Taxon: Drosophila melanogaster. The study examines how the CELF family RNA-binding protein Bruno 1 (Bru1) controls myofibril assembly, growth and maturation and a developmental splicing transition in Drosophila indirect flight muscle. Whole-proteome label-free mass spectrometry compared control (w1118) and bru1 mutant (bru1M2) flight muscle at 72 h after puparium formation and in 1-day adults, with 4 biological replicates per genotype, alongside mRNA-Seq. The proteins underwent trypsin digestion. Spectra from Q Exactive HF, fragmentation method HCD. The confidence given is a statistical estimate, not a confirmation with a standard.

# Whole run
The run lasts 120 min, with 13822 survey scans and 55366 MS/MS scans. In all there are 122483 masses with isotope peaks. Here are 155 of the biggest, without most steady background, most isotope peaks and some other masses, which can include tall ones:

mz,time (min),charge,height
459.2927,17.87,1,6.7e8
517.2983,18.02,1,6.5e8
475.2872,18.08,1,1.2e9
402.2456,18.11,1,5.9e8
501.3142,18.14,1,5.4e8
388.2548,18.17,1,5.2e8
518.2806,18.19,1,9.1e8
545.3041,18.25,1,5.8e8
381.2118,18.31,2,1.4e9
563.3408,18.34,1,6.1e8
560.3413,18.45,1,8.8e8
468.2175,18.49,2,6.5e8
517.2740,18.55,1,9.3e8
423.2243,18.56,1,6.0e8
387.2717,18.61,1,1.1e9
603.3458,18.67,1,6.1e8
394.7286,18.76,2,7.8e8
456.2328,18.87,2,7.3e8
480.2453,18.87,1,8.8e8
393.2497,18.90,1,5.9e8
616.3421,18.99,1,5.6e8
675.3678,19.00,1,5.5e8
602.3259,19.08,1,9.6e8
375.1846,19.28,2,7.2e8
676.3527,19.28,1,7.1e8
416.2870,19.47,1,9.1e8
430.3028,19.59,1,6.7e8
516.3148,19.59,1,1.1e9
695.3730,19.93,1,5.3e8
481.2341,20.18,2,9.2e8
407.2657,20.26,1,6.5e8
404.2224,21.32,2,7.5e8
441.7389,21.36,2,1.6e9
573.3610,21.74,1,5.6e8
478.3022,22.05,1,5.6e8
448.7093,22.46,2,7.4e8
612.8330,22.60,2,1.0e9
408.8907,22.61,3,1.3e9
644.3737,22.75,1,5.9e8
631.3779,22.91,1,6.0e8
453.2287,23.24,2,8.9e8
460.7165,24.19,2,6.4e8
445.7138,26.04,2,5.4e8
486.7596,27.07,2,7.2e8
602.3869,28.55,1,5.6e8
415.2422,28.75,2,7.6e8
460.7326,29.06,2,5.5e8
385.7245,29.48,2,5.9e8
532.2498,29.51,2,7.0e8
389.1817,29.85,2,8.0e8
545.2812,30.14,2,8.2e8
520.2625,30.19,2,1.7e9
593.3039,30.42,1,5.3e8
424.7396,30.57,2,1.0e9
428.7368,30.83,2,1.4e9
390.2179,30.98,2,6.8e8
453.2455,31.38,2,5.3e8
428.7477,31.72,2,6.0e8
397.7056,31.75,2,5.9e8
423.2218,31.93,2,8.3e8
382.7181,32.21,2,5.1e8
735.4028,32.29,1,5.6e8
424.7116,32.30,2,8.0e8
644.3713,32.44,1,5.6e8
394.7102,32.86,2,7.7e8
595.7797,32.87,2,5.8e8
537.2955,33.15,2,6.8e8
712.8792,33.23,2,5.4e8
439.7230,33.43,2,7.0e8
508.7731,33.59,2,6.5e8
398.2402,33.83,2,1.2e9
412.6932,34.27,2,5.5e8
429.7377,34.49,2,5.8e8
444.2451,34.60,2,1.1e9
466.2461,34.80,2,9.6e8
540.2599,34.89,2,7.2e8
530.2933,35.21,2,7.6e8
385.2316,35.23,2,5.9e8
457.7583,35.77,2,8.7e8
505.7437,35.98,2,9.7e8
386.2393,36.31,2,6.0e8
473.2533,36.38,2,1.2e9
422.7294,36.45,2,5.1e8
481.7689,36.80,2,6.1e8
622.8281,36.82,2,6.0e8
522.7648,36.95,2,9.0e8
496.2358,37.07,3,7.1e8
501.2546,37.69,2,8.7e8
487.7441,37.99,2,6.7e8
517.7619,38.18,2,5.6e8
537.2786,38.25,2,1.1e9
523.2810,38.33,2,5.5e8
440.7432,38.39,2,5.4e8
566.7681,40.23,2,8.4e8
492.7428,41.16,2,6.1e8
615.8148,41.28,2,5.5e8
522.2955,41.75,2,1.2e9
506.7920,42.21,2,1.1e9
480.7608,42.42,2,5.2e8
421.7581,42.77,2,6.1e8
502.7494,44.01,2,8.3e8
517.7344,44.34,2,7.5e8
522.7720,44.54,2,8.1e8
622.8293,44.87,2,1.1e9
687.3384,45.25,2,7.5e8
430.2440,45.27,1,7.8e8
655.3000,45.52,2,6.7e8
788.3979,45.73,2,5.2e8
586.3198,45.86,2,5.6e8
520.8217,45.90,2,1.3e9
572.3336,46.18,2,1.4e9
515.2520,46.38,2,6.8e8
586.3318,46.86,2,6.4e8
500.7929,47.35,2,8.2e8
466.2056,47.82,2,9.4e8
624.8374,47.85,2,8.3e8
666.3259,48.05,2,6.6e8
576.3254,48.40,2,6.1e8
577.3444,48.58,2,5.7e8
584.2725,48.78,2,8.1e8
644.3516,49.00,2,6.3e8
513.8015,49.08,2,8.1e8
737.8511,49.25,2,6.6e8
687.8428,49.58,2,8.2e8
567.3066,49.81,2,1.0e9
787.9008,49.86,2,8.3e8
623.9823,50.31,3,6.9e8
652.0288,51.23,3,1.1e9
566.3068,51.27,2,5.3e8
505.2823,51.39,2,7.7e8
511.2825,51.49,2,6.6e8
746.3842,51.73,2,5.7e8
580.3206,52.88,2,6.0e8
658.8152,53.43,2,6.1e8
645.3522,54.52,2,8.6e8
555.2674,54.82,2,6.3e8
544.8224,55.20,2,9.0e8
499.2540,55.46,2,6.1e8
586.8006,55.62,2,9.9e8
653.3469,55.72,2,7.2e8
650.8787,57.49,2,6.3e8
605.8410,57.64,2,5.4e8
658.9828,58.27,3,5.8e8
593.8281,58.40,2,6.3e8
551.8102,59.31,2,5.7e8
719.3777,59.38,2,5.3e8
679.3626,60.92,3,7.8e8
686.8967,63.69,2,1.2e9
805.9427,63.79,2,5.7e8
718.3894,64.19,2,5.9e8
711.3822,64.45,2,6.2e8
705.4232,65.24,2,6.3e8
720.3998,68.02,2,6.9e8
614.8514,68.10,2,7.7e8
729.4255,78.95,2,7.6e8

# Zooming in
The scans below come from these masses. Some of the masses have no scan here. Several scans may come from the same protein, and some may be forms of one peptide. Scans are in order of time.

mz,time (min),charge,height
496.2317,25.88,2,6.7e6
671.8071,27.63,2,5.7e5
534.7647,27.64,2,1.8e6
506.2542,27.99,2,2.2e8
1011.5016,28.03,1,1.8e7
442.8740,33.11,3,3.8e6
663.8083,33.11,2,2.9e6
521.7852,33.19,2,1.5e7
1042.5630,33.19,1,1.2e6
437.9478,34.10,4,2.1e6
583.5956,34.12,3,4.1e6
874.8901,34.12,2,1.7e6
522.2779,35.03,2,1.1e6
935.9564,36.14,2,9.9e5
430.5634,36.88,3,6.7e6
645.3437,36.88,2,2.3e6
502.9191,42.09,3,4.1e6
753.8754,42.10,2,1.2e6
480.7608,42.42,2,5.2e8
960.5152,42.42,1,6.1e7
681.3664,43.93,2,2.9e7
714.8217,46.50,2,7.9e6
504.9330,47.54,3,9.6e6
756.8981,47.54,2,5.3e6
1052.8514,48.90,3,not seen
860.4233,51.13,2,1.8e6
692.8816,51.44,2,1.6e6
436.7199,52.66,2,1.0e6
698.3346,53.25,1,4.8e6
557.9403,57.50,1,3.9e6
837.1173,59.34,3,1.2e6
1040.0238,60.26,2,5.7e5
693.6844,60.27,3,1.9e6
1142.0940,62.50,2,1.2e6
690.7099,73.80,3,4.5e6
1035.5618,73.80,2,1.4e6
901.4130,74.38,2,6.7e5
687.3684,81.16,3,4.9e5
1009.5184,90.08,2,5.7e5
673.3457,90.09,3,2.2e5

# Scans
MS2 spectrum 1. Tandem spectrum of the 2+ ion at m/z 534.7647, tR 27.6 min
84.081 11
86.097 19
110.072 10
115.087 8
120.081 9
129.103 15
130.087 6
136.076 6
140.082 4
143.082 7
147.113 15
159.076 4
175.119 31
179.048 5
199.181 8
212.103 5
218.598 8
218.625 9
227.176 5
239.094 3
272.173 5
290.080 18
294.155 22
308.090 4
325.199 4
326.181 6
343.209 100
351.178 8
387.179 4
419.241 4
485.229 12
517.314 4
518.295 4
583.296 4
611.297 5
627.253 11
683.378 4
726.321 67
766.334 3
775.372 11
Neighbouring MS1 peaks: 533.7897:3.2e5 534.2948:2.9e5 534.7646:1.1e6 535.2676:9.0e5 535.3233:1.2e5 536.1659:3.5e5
Peak labels:
110.072 → immonium H
136.076 → immonium Y
175.119 → y1
294.155 → b2
325.199 → y3-H2O
326.181 → y3-NH3
343.209 → y3
351.178 → b3
485.229 → y8^2+
583.296 → a5
611.297 → b5
726.321 → b6
775.372 → y7
ID: VH(cam)GPYDPAR (0.90)
Source protein: Putative ATP synthase subunit f, mitochondrial (ATPsynF, Q9W141)

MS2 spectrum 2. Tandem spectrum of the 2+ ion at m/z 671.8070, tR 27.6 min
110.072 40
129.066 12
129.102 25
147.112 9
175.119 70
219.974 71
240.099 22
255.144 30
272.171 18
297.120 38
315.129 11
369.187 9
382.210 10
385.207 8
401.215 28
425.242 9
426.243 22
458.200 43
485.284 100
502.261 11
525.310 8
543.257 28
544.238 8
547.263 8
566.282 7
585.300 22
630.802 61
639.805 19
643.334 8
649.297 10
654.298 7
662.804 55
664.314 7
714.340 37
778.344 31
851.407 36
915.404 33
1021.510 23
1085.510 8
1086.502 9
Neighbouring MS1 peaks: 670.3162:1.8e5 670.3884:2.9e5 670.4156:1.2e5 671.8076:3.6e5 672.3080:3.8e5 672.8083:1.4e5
Peak labels:
110.072 → immonium H
175.119 → y1
240.099 → b2-H2O
297.120 → b3-H2O
315.129 → b3
401.215 → y3
458.200 → y7^2+
502.261 → y4
543.257 → y9^2+
547.263 → b5-H2O
585.300 → y5-CH4SO
639.805 → precursor-CH4SO^2+
649.297 → y5
662.804 → precursor-H2O^2+
714.340 → y6-CH4SO
778.344 → y6
851.407 → y7-CH4SO
915.404 → y7
1021.510 → y9-CH4SO
1085.510 → y9
ID: EQGLHEM(ox)TPER (0.99)
Source protein: Uncharacterized protein, isoform A (CG5134, E1JGK8)

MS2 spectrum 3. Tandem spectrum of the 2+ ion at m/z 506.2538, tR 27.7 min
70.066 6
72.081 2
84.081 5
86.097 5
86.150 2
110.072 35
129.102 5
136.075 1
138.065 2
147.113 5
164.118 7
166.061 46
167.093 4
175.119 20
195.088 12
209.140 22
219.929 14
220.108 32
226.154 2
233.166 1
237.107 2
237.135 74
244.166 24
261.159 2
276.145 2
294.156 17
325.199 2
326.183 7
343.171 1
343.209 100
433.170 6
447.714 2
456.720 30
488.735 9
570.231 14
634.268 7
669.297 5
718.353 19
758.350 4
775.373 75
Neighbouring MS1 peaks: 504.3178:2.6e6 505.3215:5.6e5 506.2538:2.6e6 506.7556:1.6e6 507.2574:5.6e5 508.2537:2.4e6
Against scan 1, the neutral mass is about 57.02 Da lighter. Shared peaks include scan 1's y1, y3 and y7. Shifted by that mass, divided by the ion's charge: that scan's b2 to 237.135, b3 to 294.156, b6 to 669.297, y8^2+ to 456.720.
Peak labels:
70.066 → immonium P
72.081 → immonium V
110.072 → immonium H
136.075 → immonium Y
167.093 → HG-CO internal
175.119 → y1
195.088 → HG internal
209.140 → a2
237.135 → b2
276.145 → b3-H2O
294.156 → b3
325.199 → y3-H2O
326.183 → y3-NH3
343.209 → y3
433.170 → GPYD internal
447.714 → y8-H2O^2+
456.720 → y8^2+
669.297 → b6
718.353 → y6
758.350 → y7-NH3
775.373 → y7
ID: VHGPYDPAR (0.99)
Source protein: Putative ATP synthase subunit f, mitochondrial (ATPsynF, Q9W141)

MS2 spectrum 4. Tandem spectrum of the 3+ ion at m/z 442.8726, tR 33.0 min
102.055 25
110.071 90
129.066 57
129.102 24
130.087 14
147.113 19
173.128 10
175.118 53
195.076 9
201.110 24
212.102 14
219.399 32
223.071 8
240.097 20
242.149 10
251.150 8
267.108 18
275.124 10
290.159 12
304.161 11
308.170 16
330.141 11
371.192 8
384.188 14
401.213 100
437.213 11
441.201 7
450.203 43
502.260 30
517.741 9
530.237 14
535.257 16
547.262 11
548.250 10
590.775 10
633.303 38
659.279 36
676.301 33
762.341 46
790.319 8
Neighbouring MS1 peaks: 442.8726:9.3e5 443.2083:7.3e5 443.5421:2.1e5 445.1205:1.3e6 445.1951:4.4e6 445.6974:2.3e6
Compared with scan 2, the neutral mass is about 16.00 Da lighter. Recurring here: scan 2's y1, y3 and y4. Moved by the same mass, divided by the ion's charge: scan 2's y5 to 633.303, y6 to 762.341, y7^2+ to 450.203, y9^2+ to 535.257.
Peak labels:
102.055 → a1
110.071 → immonium H
175.118 → y1
201.110 → y3^2+
240.097 → b2-H2O
251.150 → LH internal
267.108 → HE internal
304.161 → y2
308.170 → GLH internal
384.188 → y3-NH3
401.213 → y3
437.213 → GLHE internal
441.201 → y7-H2O^2+
450.203 → y7^2+
502.260 → y4
535.257 → y9^2+
547.262 → b5-H2O
548.250 → b5-NH3
590.775 → y10-NH3^2+
633.303 → y5
676.301 → b6-H2O
762.341 → y6
ID: EQGLHEMTPER (0.90)
Source protein: Uncharacterized protein, isoform A (CG5134, E1JGK8)

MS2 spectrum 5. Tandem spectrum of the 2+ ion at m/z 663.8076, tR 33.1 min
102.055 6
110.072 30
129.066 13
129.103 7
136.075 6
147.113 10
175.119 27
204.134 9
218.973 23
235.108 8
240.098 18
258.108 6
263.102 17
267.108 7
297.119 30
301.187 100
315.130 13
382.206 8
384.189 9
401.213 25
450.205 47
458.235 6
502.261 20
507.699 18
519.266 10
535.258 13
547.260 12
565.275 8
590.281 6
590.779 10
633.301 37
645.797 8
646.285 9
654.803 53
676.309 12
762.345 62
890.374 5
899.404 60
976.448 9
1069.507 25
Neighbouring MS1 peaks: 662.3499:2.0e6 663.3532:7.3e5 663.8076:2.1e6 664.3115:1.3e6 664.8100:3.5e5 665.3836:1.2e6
Same neutral mass as scan 4, in a different charge state and at about the same time. Shared peaks include scan 4's y1, y3, y4, y5, y6, y7^2+ and y9^2+.
Peak labels:
102.055 → a1
110.072 → immonium H
175.119 → y1
240.098 → b2-H2O
258.108 → b2
267.108 → HE internal
297.119 → b3-H2O
315.130 → b3
384.189 → y3-NH3
401.213 → y3
450.205 → y7^2+
502.261 → y4
535.258 → y9^2+
547.260 → b5-H2O
565.275 → b5
590.281 → y10-H2O^2+
590.779 → y10-NH3^2+
633.301 → y5
654.803 → precursor-H2O^2+
676.309 → b6-H2O
762.345 → y6
899.404 → y7
1069.507 → y9
ID: EQGLHEMTPER (0.99)
Source protein: Uncharacterized protein, isoform A (CG5134, E1JGK8)

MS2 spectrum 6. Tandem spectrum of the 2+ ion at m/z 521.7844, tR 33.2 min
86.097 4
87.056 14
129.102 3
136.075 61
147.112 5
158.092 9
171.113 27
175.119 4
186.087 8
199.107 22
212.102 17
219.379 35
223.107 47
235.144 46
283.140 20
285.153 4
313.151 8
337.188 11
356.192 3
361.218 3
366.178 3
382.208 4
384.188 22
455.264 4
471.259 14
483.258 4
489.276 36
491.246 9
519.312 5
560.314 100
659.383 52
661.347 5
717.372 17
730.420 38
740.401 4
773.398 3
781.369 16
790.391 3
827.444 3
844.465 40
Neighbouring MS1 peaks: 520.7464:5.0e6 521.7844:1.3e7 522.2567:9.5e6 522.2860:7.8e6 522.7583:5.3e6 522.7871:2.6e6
Peak labels:
87.056 → immonium N
158.092 → y1-NH3
171.113 → a2
175.119 → y1
186.087 → NA internal
199.107 → b2
212.102 → PN internal
283.140 → PNA internal
285.153 → a3
313.151 → b3
356.192 → a4
361.218 → y3
366.178 → b4-H2O
382.208 → PNAV internal
384.188 → b4
455.264 → a5
471.259 → y10^2+
483.258 → b5
489.276 → y5
560.314 → y6
659.383 → y7
730.420 → y8
827.444 → y9-NH3
844.465 → y9
ID: TPNAVAGAVSR (0.99)
Source protein: Putative ATP synthase subunit f, mitochondrial (ATPsynF, Q9W141)

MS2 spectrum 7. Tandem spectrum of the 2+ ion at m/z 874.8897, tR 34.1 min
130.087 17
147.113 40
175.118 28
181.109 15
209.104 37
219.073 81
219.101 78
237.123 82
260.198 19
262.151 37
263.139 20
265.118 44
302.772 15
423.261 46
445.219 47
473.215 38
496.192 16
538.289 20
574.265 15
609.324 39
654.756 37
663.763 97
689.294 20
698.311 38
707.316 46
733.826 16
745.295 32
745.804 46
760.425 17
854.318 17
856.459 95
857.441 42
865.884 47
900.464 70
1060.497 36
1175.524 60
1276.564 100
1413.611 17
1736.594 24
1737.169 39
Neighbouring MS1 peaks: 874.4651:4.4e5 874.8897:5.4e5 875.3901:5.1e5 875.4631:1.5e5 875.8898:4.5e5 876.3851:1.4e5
Peak labels:
130.087 → y1-NH3
147.113 → y1
181.109 → AH-CO internal
209.104 → AH internal
237.123 → a2
260.198 → y2
265.118 → b2
423.261 → y3
445.219 → a4
473.215 → b4
538.289 → y4
574.265 → b5
609.324 → y5
654.756 → b12-H2O^2+
663.763 → b12^2+
689.294 → b6
698.311 → y12-H2O^2+
707.316 → y12^2+
733.826 → y13-H2O^2+
745.295 → b13^2+
865.884 → precursor-H2O^2+
900.464 → y8
1060.497 → y9
1175.524 → y10
1276.564 → y11
ID: TYAHTDC(cam)PGHADYIK (0.99)
Source protein: Elongation factor Tu, mitochondrial (mEFTu2, Q7K3V6)

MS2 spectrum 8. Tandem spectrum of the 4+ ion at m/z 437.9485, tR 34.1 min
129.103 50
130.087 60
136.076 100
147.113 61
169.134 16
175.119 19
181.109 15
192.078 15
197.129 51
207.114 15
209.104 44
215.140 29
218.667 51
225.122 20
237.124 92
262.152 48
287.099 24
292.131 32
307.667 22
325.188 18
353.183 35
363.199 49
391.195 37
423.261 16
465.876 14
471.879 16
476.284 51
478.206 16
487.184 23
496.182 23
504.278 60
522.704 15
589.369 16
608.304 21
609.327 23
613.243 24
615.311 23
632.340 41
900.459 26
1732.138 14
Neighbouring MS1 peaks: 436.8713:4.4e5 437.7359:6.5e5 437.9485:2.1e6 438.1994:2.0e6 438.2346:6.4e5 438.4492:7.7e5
The same neutral mass as scan 7, in a different charge state and at about the same time. Shared peaks include that scan's y1, y3, y5 and y8.
Peak labels:
129.103 → y1-H2O
130.087 → y1-NH3
136.076 → immonium Y
147.113 → y1
237.124 → a2
423.261 → y3
471.879 → y12^3+
478.206 → PGHAD internal
609.327 → y5
900.459 → y8
ID: TYAHTDC(cam)PGHADYIK (0.90)
Source protein: Elongation factor Tu, mitochondrial (mEFTu2, Q7K3V6)

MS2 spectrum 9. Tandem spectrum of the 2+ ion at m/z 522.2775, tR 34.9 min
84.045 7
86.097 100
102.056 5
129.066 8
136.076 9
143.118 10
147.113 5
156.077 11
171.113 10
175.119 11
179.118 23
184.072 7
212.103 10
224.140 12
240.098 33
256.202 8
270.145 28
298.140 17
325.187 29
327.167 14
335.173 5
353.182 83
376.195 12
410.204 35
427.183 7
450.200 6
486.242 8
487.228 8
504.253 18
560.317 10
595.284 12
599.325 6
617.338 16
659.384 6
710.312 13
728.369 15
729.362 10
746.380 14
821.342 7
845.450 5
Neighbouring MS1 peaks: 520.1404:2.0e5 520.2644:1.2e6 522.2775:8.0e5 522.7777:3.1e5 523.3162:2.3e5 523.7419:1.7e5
Relative to scan 6, this peptide measures about 0.99 Da heavier. The peaks in common include scan 6's y1, y6 and y7. Moved by the same mass: that scan's y9 to 845.450.
Peak labels:
171.113 → a2
175.119 → y1
560.317 → y6
659.384 → y7
845.450 → y9
ID: TPN(deam)AVAGAVSR (0.75)
Source protein: Putative ATP synthase subunit f, mitochondrial (ATPsynF, Q9W141), if the peptide is right

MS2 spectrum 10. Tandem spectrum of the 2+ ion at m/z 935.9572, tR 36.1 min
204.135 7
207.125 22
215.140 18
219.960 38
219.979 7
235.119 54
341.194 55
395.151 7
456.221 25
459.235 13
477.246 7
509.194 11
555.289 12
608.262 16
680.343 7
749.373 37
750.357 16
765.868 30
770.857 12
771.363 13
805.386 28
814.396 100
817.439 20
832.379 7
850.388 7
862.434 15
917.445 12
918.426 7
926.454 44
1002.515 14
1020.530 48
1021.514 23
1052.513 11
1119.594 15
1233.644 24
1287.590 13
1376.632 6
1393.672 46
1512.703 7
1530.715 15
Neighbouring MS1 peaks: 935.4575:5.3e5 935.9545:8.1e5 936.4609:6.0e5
Peak labels:
204.135 → y2
207.125 → PH-CO internal
215.140 → a2
235.119 → PH internal
341.194 → y3
395.151 → PHC(cam) internal
456.221 → y4
459.235 → b4-H2O
477.246 → b4
509.194 → PHC(cam)N internal
555.289 → y5
608.262 → PHC(cam)NV internal
749.373 → y7
765.868 → y14^2+
805.386 → y15-H2O^2+
814.396 → y15^2+
832.379 → b7-H2O
850.388 → b7
862.434 → y16-NH3^2+
926.454 → precursor-H2O^2+
1002.515 → y10-H2O
1020.530 → y10
1119.594 → y11
1233.644 → y12
1376.632 → y13-NH3
1393.672 → y13
1512.703 → b14-NH3
1530.715 → y14
ID: ELPHC(cam)NVGTIGHVDHGK via the M+1 peak (0.99)
Source protein: Elongation factor Tu, mitochondrial (mEFTu2, Q7K3V6)

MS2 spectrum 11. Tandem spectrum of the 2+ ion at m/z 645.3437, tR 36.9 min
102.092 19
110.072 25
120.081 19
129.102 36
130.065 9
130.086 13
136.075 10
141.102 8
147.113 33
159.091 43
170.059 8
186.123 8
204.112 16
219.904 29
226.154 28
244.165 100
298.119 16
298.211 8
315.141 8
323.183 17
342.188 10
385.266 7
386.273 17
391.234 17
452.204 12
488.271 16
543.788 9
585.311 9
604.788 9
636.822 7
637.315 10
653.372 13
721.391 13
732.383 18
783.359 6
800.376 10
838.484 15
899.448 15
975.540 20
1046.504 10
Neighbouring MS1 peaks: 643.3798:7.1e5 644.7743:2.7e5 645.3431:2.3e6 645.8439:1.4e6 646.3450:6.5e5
Peak labels:
110.072 → immonium H
120.081 → immonium F
129.102 → y1-H2O
130.086 → y1-NH3
136.075 → immonium Y
147.113 → y1
159.091 → immonium W
226.154 → y2-H2O
244.165 → y2
298.119 → b2-NH3
315.141 → b2
323.183 → HK(cam) internal
391.234 → y3
452.204 → b3
488.271 → y7^2+
543.788 → y8-NH3^2+
585.311 → HK(cam)YV internal
636.822 → precursor-NH3^2+
637.315 → b4
653.372 → y5
783.359 → b5-NH3
800.376 → b5
838.484 → y6
899.448 → b6
975.540 → y7
1046.504 → b7
ID: WQHK(cam)YVFPK (0.90)
Source protein: Putative ATP synthase subunit f, mitochondrial (ATPsynF, Q9W141)

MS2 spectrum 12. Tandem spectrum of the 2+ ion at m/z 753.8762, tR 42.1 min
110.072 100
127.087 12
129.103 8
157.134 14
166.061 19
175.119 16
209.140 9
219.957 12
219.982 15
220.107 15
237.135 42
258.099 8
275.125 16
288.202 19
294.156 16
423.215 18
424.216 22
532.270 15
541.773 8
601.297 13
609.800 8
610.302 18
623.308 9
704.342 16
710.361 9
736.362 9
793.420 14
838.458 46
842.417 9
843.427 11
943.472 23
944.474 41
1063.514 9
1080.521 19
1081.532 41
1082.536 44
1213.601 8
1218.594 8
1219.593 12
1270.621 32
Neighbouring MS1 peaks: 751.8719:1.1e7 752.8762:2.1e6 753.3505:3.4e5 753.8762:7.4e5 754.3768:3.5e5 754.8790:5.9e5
Compared with scan 3, this peptide measures about 495.24 Da heavier. Shared peaks include that scan's b2 and b3. Moved by the same mass, divided by the ion's charge: scan 3's y3 to 838.458 (y7 here), y6 to 1213.601 (y10 here), y7 to 1270.621 (y11 here), y8^2+ to 704.342 (y12^2+ here).
Peak labels:
110.072 → immonium H
129.103 → y1-H2O
209.140 → a2
237.135 → b2
294.156 → b3
704.342 → y12^2+
838.458 → y7
1213.601 → y10
1270.621 → y11
ID: VHGPYDPARFYGK (0.90)
Source protein: Putative ATP synthase subunit f, mitochondrial (ATPsynF, Q9W141)

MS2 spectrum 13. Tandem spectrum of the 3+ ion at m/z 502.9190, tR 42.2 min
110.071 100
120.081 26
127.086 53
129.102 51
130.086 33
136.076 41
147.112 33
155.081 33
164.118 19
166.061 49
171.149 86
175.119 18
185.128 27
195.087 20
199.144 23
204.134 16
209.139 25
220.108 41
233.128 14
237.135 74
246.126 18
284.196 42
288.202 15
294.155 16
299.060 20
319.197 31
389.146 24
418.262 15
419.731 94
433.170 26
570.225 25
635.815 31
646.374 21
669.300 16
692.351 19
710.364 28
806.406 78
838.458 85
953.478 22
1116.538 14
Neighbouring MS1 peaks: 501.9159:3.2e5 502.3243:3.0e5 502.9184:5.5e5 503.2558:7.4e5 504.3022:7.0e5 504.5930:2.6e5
The same neutral mass as scan 12, in a different charge state and at about the same time. Recurring here: that scan's b2, b3 and y7.
Peak labels:
110.071 → immonium H
120.081 → immonium F
127.086 → GP-CO internal
129.102 → y1-H2O
130.086 → y1-NH3
136.076 → immonium Y
147.112 → y1
155.081 → GP internal
195.087 → HG internal
204.134 → y2
209.139 → a2
237.135 → b2
294.155 → b3
419.731 → y7^2+
433.170 → GPYD internal
635.815 → y11^2+
669.300 → b6
692.351 → PARFYG internal
838.458 → y7
953.478 → y8
1116.538 → y9
ID: VHGPYDPARFYGK (0.99)
Source protein: Putative ATP synthase subunit f, mitochondrial (ATPsynF, Q9W141)

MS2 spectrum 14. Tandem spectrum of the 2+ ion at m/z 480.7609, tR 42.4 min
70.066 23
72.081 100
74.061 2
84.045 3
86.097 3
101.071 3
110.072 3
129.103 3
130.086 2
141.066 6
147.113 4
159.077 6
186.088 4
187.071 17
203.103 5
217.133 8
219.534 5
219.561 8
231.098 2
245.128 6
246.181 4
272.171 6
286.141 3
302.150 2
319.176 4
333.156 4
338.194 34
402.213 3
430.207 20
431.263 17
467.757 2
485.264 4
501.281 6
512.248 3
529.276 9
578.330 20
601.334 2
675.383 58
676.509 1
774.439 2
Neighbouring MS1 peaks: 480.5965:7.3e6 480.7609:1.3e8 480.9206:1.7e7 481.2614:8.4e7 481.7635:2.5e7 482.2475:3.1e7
Peak labels:
70.066 → immonium P
72.081 → immonium V
84.045 → immonium Q-NH3
101.071 → immonium Q
129.103 → y1-H2O
130.086 → y1-NH3
147.113 → y1
159.077 → a2
186.088 → GQ internal
187.071 → b2
217.133 → PF-CO internal
245.128 → PF internal
246.181 → y2
286.141 → b3
302.150 → PFG internal
333.156 → FGQ internal
338.194 → y6^2+
430.207 → PFGQ internal
431.263 → y4
512.248 → b5-H2O
529.276 → PFGQV internal
578.330 → y5
675.383 → y6
ID: ADVPFGQVK (0.99)
Source protein: Putative ATP synthase subunit f, mitochondrial (ATPsynF, Q9W141)

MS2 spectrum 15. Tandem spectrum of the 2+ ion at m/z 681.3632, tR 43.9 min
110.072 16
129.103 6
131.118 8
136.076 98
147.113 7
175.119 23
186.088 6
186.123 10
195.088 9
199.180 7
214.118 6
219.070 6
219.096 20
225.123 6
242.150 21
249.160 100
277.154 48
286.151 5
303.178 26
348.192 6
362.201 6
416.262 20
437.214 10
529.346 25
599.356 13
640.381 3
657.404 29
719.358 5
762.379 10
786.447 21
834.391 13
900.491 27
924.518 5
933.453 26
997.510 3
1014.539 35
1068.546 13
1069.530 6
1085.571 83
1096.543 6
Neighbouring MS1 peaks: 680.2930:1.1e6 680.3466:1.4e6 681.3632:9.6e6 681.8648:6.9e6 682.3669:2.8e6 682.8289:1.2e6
Peak labels:
136.076 → immonium Y
175.119 → y1
186.088 → AN internal
242.150 → QL internal
249.160 → a2
277.154 → b2
286.151 → y2-NH3
303.178 → y2
348.192 → b3
416.262 → y3
529.346 → y4
640.381 → y5-NH3
657.404 → y5
786.447 → y6
900.491 → y7
997.510 → y8-NH3
1014.539 → y8
1068.546 → y9-NH3
1085.571 → y9
ID: YLANNEQLIQR (0.99)
Source protein: Uncharacterized protein, isoform A (CG5134, E1JGK8)
Further peaks fit a co-eluting peptide: HGLEPLDPINQK (2+), giving y1 147.113, b2 195.088, b4 437.214, y5 599.356, b7 762.379, y8 924.518

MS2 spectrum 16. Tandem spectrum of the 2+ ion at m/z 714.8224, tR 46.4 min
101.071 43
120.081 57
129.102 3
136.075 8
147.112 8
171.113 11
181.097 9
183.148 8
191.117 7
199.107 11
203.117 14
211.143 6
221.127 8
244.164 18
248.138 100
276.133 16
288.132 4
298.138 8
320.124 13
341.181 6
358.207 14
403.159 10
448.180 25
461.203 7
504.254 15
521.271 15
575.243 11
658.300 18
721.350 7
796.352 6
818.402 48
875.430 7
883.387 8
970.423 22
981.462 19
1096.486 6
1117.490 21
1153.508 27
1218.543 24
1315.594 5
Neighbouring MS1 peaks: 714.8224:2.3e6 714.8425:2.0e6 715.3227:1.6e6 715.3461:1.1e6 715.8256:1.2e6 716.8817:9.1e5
Peak labels:
101.071 → a1
120.081 → immonium F
129.102 → y1-H2O
136.075 → immonium Y
147.112 → y1
244.164 → y2
248.138 → a2
276.133 → b2
298.138 → PAE internal
320.124 → FGD internal
341.181 → y3-NH3
358.207 → y3
448.180 → b4
461.203 → YPAE internal
521.271 → y4
575.243 → PAEYN internal
721.350 → y6
818.402 → y7
981.462 → y8
1096.486 → y9
1153.508 → y10
ID: (cam)-AFGDYPAEYNPK (0.70)
Source protein: Putative ATP synthase subunit f, mitochondrial (ATPsynF, Q9W141), if the peptide is right

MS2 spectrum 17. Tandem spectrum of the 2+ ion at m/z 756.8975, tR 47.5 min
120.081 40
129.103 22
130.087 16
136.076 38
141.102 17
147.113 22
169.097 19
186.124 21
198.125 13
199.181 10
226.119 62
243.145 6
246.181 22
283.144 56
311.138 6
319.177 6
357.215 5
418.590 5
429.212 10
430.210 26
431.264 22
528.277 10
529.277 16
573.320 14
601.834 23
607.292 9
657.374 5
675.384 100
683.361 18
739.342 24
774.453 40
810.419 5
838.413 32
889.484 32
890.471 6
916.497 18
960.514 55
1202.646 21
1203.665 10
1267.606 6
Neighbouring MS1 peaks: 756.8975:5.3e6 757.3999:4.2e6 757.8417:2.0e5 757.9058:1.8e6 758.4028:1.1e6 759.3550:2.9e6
Against scan 14, the neutral mass is about 552.27 Da heavier. Recurring here: scan 14's y1, y2, y4 and y6. Moved by the same mass: scan 14's b2 to 739.342 (b6 here), b3 to 838.413 (b7 here).
Peak labels:
120.081 → immonium F
129.103 → y1-H2O
130.087 → y1-NH3
136.076 → immonium Y
147.113 → y1
243.145 → GK(cam) internal
246.181 → y2
283.144 → a2
311.138 → b2
357.215 → y3-NH3
429.212 → GK(cam)AD internal
430.210 → PFGQ internal
431.264 → y4
529.277 → PFGQV internal
573.320 → y10^2+
601.834 → y11^2+
607.292 → b5-NH3
675.384 → y6
683.361 → y12^2+
739.342 → b6
774.453 → y7
810.419 → a7
838.413 → b7
889.484 → y8
960.514 → y9
1202.646 → y11
1267.606 → b11
ID: FYGK(cam)ADVPFGQVK (0.90)
Source protein: Putative ATP synthase subunit f, mitochondrial (ATPsynF, Q9W141)

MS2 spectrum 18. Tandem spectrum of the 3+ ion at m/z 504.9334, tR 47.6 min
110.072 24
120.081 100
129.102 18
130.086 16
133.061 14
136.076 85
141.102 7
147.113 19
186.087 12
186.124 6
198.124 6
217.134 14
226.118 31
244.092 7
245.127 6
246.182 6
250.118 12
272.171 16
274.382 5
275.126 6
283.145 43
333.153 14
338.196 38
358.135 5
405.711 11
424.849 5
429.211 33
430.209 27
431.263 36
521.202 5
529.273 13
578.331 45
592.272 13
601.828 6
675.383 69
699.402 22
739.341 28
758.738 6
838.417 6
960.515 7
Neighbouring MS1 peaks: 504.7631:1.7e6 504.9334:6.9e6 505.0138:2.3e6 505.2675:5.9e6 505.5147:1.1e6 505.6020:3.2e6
Same neutral mass as scan 17, at another charge and at about the same time. The peaks in common include that scan's b6, b7, y1, y2, y4, y6, y9 and y11^2+.
Peak labels:
120.081 → immonium F
129.102 → y1-H2O
130.086 → y1-NH3
136.076 → immonium Y
147.113 → y1
186.087 → GQ internal
217.134 → PF-CO internal
245.127 → PF internal
246.182 → y2
283.145 → a2
338.196 → y6^2+
429.211 → GK(cam)AD internal
430.209 → PFGQ internal
431.263 → y4
578.331 → y5
601.828 → y11^2+
675.383 → y6
739.341 → b6
838.417 → b7
960.515 → y9
ID: FYGK(cam)ADVPFGQVK (0.70)
Source protein: Putative ATP synthase subunit f, mitochondrial (ATPsynF, Q9W141), if the peptide is right

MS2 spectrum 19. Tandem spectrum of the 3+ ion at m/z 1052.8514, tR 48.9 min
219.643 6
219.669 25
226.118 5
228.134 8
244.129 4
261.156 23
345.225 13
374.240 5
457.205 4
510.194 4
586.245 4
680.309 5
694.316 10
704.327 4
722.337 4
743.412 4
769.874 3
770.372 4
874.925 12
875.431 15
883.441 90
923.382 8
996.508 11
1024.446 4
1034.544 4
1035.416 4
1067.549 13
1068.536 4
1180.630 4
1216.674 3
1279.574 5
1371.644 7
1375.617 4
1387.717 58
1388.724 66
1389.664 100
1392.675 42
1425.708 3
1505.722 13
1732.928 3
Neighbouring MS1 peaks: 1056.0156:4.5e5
Peak labels: -
ID: none found

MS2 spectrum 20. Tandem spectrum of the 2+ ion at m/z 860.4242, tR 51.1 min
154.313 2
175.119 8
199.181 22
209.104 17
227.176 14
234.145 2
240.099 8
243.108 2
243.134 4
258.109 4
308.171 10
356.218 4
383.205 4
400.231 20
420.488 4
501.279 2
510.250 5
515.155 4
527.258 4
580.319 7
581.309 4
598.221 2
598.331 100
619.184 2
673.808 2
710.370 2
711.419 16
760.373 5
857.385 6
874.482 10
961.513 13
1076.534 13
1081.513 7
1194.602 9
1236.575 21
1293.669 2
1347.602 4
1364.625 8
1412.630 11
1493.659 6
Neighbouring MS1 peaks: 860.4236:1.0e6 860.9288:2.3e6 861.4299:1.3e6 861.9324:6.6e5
Peak labels:
175.119 → y1
199.181 → a2
227.176 → b2
240.099 → EQ-H2O internal
243.134 → LE internal
258.109 → EQ internal
356.218 → b3
383.205 → y3-NH3
400.231 → y3
501.279 → y4
580.319 → y5-H2O
581.309 → y5-NH3
598.331 → y5
673.808 → y11-H2O^2+
711.419 → y6
874.482 → y7
961.513 → y8
1076.534 → y9
1236.575 → y10
1347.602 → y11-NH3
1364.625 → y11
1493.659 → y12
ID: LLEQC(cam)DSYIPTPQR (0.99)
Source protein: Elongation factor Tu, mitochondrial (mEFTu2, Q7K3V6)
Further peaks fit a co-eluting peptide: ANQNVIDQQSLFESK (2+), giving y2 234.145, b5 527.258, y6 710.370, y9 1081.513, y10 1194.602, y11 1293.669

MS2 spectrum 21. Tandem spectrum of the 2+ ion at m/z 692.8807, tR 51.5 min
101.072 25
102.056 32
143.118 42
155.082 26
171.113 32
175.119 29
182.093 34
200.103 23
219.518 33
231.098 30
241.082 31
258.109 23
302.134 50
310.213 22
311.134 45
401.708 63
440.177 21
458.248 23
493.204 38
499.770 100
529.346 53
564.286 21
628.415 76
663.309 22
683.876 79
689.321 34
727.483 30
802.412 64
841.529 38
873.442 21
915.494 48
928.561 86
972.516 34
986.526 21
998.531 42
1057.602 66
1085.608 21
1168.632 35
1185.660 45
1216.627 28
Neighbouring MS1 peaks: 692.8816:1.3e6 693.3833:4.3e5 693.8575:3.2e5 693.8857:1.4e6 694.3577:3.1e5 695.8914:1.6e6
Peak labels:
101.072 → a1
102.056 → immonium E
143.118 → VA-CO internal
171.113 → VA internal
175.119 → y1
182.093 → b2-H2O
200.103 → b2
258.109 → QE internal
311.134 → b3-NH3
440.177 → b4-NH3
529.346 → y5
628.415 → y6
683.876 → precursor-H2O^2+
727.483 → y7
841.529 → y8
928.561 → y9
1057.602 → y10
1168.632 → y11-NH3
1185.660 → y11
ID: QAQESNVVAALVR (0.99)
Source protein: peptidyl-tRNA hydrolase (Dmel\CG17327, Q9VG06)

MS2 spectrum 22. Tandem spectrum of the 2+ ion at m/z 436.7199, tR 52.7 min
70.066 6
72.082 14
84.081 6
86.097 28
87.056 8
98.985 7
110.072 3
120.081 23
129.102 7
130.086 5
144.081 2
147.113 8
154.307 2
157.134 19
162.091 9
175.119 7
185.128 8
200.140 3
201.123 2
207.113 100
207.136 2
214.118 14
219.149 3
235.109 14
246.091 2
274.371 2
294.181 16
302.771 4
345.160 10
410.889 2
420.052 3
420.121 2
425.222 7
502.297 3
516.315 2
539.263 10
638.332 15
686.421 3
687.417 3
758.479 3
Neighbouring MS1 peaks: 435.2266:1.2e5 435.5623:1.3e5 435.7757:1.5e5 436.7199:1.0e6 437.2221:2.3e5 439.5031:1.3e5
Peak labels:
72.082 → immonium V
84.081 → immonium K-NH3
87.056 → immonium N
120.081 → immonium F
129.102 → y1-H2O
130.086 → y1-NH3
147.113 → y1
207.113 → a2
214.118 → VN internal
235.109 → b2
246.091 → NM internal
294.181 → y2
345.160 → VNM internal
425.222 → y3
539.263 → y4
638.332 → y5
ID: SFVNMFK (0.99)
Source protein: Uncharacterized protein, isoform A (CG5134, E1JGK8)

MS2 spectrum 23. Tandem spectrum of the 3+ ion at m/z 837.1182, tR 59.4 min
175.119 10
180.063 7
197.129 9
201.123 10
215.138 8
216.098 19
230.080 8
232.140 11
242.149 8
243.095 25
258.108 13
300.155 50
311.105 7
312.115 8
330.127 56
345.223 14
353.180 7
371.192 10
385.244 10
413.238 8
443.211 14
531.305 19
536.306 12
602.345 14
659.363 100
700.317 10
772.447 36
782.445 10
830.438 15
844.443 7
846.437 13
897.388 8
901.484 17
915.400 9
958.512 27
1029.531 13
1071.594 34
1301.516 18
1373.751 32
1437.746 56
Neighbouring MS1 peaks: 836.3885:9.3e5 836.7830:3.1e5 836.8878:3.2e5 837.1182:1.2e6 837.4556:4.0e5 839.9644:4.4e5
Peak labels:
175.119 → y1
197.129 → VP internal
232.140 → y2
242.149 → IGA internal
300.155 → LGE internal
345.223 → y3
371.192 → EIGA internal
413.238 → LGEI internal
531.305 → y4
536.306 → y10^2+
602.345 → y5
659.363 → y6
772.447 → y7
901.484 → y8
958.512 → y9
1071.594 → y10
1437.746 → b13
ID: FYGKADVPFGQVKLGEIGAWLGR via the M+1 peak (0.90)
Source protein: Putative ATP synthase subunit f, mitochondrial (ATPsynF, Q9W141)

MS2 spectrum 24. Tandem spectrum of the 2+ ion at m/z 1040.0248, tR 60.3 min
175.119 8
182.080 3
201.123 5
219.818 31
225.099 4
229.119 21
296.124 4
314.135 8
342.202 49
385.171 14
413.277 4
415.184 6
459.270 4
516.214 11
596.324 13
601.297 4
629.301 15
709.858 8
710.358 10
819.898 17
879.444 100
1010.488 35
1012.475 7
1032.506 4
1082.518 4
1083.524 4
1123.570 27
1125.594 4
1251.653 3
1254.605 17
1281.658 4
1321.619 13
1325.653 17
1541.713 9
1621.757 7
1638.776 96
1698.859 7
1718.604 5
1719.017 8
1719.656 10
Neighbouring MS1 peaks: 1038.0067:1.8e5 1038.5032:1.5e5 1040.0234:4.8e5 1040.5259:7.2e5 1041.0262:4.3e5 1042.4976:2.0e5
Peak labels:
175.119 → y1
201.123 → a2
229.119 → b2
296.124 → PSE-H2O internal
314.135 → PSE internal
342.202 → b3
385.171 → PSEA internal
459.270 → y4
516.214 → PSEAM internal
596.324 → y5
629.301 → PSEAML internal
819.898 → y15^2+
879.444 → y8
1010.488 → y9
1123.570 → y10
1254.605 → y11
1325.653 → y12
1541.713 → y14
1621.757 → y15-NH3
1638.776 → y15
ID: IDIVPSEAMLMPGEHGQVR (0.99)
Source protein: Elongation factor Tu, mitochondrial (mEFTu2, Q7K3V6)

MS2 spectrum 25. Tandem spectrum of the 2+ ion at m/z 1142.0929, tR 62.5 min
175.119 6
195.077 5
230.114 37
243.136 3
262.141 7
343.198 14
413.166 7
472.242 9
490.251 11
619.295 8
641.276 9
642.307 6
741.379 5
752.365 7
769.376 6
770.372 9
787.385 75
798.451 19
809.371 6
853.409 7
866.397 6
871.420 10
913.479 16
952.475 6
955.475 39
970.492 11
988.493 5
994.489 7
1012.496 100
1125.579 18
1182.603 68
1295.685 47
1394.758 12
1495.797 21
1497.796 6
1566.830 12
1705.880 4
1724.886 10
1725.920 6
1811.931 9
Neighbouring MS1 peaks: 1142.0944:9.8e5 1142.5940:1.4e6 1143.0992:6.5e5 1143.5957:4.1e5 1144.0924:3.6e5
Peak labels:
230.114 → b2
243.136 → LE internal
262.141 → y2
343.198 → b3
413.166 → PAED internal
472.242 → b4
490.251 → y4
619.295 → y5
641.276 → PAEDLD internal
769.376 → y7-H2O
770.372 → b8-H2O
787.385 → y7
871.420 → b9-H2O
955.475 → y9
970.492 → b10-H2O
988.493 → b10
994.489 → y10-H2O
1012.496 → y10
1125.579 → y11
1182.603 → y12
1295.685 → y13
1394.758 → y14
1495.797 → y15
1566.830 → y16
1811.931 → y19
ID: TQLESGTATVLGLGPAPAEDLDK (0.99)
Source protein: peptidyl-tRNA hydrolase (Dmel\CG17327, Q9VG06)

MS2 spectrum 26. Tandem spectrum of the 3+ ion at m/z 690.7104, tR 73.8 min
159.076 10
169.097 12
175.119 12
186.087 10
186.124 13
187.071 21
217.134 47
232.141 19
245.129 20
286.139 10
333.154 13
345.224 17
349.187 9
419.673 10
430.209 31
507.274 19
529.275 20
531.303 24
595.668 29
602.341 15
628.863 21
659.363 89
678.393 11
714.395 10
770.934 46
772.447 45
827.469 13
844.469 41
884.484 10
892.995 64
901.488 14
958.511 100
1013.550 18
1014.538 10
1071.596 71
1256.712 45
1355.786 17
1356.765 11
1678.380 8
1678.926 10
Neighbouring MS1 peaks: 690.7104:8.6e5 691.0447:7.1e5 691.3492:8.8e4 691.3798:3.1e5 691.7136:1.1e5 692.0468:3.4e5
Relative to scan 14, this peptide measures about 1109.60 Da heavier. Recurring here: scan 14's b2 and b3. Moved by the same mass, divided by the ion's charge: that scan's y1 to 1256.712 (y11 here), y2 to 1355.786 (y12 here), y6^2+ to 892.995 (y16^2+ here).
Peak labels:
159.076 → a2
175.119 → y1
186.087 → GQ internal
187.071 → b2
217.134 → PF-CO internal
232.141 → y2
245.129 → PF internal
286.139 → b3
333.154 → FGQ internal
345.224 → y3
430.209 → PFGQ internal
529.275 → PFGQV internal
531.303 → y4
595.668 → y16^3+
602.341 → y5
628.863 → y11^2+
659.363 → y6
678.393 → y12^2+
714.395 → PFGQVK(cam) internal
770.934 → y14^2+
772.447 → y7
844.469 → y15^2+
884.484 → y16-NH3^2+
892.995 → y16^2+
901.488 → y8
958.511 → y9
1071.596 → y10
1256.712 → y11
1355.786 → y12
ID: ADVPFGQVK(cam)LGEIGAWLGR (0.90)
Source protein: Putative ATP synthase subunit f, mitochondrial (ATPsynF, Q9W141)

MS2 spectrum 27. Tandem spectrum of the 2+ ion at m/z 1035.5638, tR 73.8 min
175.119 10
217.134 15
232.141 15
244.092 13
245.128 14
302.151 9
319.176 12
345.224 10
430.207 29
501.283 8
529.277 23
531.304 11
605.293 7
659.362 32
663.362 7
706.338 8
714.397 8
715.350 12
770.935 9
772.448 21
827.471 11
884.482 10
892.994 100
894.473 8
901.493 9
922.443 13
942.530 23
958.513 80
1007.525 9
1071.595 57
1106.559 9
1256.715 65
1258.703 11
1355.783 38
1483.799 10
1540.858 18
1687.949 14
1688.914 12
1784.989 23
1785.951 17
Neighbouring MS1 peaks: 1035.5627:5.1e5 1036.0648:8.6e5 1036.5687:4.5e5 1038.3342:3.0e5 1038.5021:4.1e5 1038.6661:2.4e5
The same neutral mass as scan 26, in a different charge state and at about the same time. The peaks in common include that scan's y7, y8, y9, y10, y11, y12, y14^2+ and y16^2+.
Peak labels:
175.119 → y1
217.134 → PF-CO internal
232.141 → y2
245.128 → PF internal
302.151 → PFG internal
345.224 → y3
430.207 → PFGQ internal
529.277 → PFGQV internal
531.304 → y4
659.362 → y6
714.397 → PFGQVK(cam) internal
770.935 → y14^2+
772.448 → y7
884.482 → y16-NH3^2+
892.994 → y16^2+
901.493 → y8
942.530 → y17^2+
958.513 → y9
1071.595 → y10
1256.715 → y11
1355.783 → y12
1540.858 → y14
1784.989 → y16
ID: ADVPFGQVK(cam)LGEIGAWLGR (0.90)
Source protein: Putative ATP synthase subunit f, mitochondrial (ATPsynF, Q9W141)

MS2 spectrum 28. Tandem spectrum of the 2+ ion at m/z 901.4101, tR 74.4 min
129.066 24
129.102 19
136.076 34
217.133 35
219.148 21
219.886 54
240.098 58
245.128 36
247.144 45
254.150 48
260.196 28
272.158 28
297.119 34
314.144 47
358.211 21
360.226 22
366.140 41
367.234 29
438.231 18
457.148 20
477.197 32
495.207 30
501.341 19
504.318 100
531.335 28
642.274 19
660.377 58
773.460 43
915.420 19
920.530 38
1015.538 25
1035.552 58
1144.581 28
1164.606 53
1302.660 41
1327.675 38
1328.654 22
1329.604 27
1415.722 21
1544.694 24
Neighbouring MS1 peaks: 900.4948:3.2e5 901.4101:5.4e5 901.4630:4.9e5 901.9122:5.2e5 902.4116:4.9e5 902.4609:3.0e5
Peak labels: -
ID: none found

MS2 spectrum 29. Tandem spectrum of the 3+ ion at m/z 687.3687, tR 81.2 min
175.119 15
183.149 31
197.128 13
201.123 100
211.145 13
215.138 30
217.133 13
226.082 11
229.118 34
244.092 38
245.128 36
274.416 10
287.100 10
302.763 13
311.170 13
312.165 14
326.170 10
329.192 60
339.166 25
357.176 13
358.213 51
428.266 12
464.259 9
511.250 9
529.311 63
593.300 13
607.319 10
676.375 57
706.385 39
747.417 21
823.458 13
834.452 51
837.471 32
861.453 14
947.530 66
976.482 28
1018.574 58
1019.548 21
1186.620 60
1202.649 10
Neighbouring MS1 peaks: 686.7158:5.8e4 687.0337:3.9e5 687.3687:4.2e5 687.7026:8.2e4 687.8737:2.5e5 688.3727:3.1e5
Peak labels:
175.119 → y1
183.149 → LP-CO internal
197.128 → VP internal
201.123 → a2
211.145 → LP internal
217.133 → PF-CO internal
229.118 → b2
245.128 → PF internal
312.165 → y3-NH3
326.170 → PID internal
329.192 → y3
358.213 → PFI internal
428.266 → y4
511.250 → PIDNA internal
529.311 → y5
676.375 → y6
747.417 → y7
861.453 → y8
976.482 → y9
1186.620 → y11
ID: DISSPFILPIDNAFTVPGR via the M+1 peak (0.99)
Source protein: Elongation factor Tu, mitochondrial (mEFTu2, Q7K3V6)

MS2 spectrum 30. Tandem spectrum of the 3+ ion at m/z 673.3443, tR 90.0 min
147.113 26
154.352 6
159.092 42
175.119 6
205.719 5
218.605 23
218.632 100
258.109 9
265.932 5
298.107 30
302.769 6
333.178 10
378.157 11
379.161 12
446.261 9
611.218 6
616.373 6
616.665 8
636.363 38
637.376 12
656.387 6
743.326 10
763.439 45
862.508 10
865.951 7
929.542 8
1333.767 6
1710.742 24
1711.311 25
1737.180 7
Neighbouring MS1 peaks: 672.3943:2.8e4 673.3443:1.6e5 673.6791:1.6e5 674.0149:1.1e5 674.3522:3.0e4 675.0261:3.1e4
Peak labels:
147.113 → y1
159.092 → immonium W
258.109 → b2
333.178 → y3
446.261 → y4
616.373 → y6
743.326 → b6
763.439 → y7
862.508 → y8
ID: EQEQEVLNWVFAVIGEK (0.99)
Source protein: GH21596p (Dmel\CG5023, Q9I7J0)

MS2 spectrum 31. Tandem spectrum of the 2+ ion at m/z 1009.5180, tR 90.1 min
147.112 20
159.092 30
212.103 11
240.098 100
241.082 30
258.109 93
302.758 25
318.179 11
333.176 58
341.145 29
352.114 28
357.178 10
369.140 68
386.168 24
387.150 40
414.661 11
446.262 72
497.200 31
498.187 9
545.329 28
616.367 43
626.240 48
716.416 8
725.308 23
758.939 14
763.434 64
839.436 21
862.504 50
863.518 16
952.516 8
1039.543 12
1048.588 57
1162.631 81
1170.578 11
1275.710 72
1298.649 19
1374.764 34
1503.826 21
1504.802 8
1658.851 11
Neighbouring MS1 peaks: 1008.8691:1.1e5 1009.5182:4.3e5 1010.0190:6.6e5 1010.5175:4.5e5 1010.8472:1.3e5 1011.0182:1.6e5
The same neutral mass as scan 30, in a different charge state and at about the same time. Recurring here: that scan's b2, y1, y3, y4, y6, y7 and y8.
Peak labels:
147.112 → y1
159.092 → immonium W
240.098 → b2-H2O
241.082 → b2-NH3
258.109 → b2
318.179 → VFA internal
333.176 → y3
357.178 → QEV internal
369.140 → b3-H2O
386.168 → QEQ internal
387.150 → b3
446.262 → y4
497.200 → b4-H2O
498.187 → b4-NH3
545.329 → y5
616.367 → y6
626.240 → b5-H2O
725.308 → b6-H2O
763.434 → y7
862.504 → y8
1048.588 → y9
1162.631 → y10
1275.710 → y11
1374.764 → y12
1503.826 → y13
ID: EQEQEVLNWVFAVIGEK (0.99)
Source protein: GH21596p (Dmel\CG5023, Q9I7J0)

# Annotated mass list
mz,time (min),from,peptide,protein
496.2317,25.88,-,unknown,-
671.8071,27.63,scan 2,EQGLHEM(ox)TPER,"Uncharacterized protein, isoform A (E1JGK8)"
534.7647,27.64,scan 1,VH(cam)GPYDPAR,ATPsynF
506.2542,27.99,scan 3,VHGPYDPAR,ATPsynF
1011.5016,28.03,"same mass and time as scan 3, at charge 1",VHGPYDPAR,ATPsynF
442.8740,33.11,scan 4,EQGLHEMTPER,"Uncharacterized protein, isoform A (E1JGK8)"
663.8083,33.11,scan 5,EQGLHEMTPER,"Uncharacterized protein, isoform A (E1JGK8)"
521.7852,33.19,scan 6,TPNAVAGAVSR,ATPsynF
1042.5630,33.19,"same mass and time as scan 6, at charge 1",TPNAVAGAVSR,ATPsynF
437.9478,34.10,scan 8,TYAHTDC(cam)PGHADYIK,mEFTu2
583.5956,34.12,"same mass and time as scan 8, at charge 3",TYAHTDC(cam)PGHADYIK,mEFTu2
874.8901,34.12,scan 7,TYAHTDC(cam)PGHADYIK,mEFTu2
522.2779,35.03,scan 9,TPN(deam)AVAGAVSR (uncertain),"ATPsynF, if the peptide is right"
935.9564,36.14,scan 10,ELPHC(cam)NVGTIGHVDHGK via the M+1 peak,mEFTu2
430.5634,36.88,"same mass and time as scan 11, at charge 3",WQHK(cam)YVFPK,ATPsynF
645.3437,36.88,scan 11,WQHK(cam)YVFPK,ATPsynF
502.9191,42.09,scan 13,VHGPYDPARFYGK,ATPsynF
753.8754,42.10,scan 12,VHGPYDPARFYGK,ATPsynF
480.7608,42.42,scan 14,ADVPFGQVK,ATPsynF
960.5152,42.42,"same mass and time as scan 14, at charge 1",ADVPFGQVK,ATPsynF
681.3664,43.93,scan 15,YLANNEQLIQR,"Uncharacterized protein, isoform A (E1JGK8)"
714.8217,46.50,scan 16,(cam)-AFGDYPAEYNPK (uncertain),"ATPsynF, if the peptide is right"
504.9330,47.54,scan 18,FYGK(cam)ADVPFGQVK (uncertain),"ATPsynF, if the peptide is right"
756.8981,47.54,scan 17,FYGK(cam)ADVPFGQVK,ATPsynF
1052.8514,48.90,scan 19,unknown,-
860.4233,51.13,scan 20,LLEQC(cam)DSYIPTPQR,mEFTu2
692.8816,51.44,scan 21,QAQESNVVAALVR,peptidyl-tRNA hydrolase (Q9VG06)
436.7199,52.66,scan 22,SFVNMFK,"Uncharacterized protein, isoform A (E1JGK8)"
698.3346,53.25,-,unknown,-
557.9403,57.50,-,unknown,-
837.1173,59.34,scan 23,FYGKADVPFGQVKLGEIGAWLGR via the M+1 peak,ATPsynF
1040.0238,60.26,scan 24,IDIVPSEAMLMPGEHGQVR,mEFTu2
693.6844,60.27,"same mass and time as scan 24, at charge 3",IDIVPSEAMLMPGEHGQVR,mEFTu2
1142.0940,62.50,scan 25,TQLESGTATVLGLGPAPAEDLDK,peptidyl-tRNA hydrolase (Q9VG06)
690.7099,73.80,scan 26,ADVPFGQVK(cam)LGEIGAWLGR,ATPsynF
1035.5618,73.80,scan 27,ADVPFGQVK(cam)LGEIGAWLGR,ATPsynF
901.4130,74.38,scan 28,unknown,-
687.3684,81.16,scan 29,DISSPFILPIDNAFTVPGR via the M+1 peak,mEFTu2
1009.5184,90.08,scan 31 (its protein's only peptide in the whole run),EQEQEVLNWVFAVIGEK,GH21596p (Q9I7J0) (rests on one peptide)
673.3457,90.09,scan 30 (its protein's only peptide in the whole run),EQEQEVLNWVFAVIGEK,GH21596p (Q9I7J0) (rests on one peptide)

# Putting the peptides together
- Scans 1, 3, 6, 11, 12, 13, 14, 17, 23, 26 and 27: 8 peptides of Putative ATP synthase subunit f, mitochondrial (ATPsynF, Q9W141). These scans cover residues 14-45, 49-59 and 64-72 of its 107 residues. Scans 9, 16 and 18 may belong here too.
- Scans 2, 4, 5, 15 and 22: 3 peptides of Uncharacterized protein, isoform A (CG5134, E1JGK8). These scans cover residues 9-19, 46-56 and 59-65 of its 85 residues.
- Scans 7, 8, 10, 20, 24 and 29: 5 peptides of Elongation factor Tu, mitochondrial (mEFTu2, Q7K3V6). These scans cover residues 54-70, 121-135, 238-270 and 388-406 of its 456 residues.
- Scans 21 and 25: 2 peptides of peptidyl-tRNA hydrolase (Dmel\CG17327, Q9VG06). These scans cover residues 92-104 and 109-131 of its 139 residues.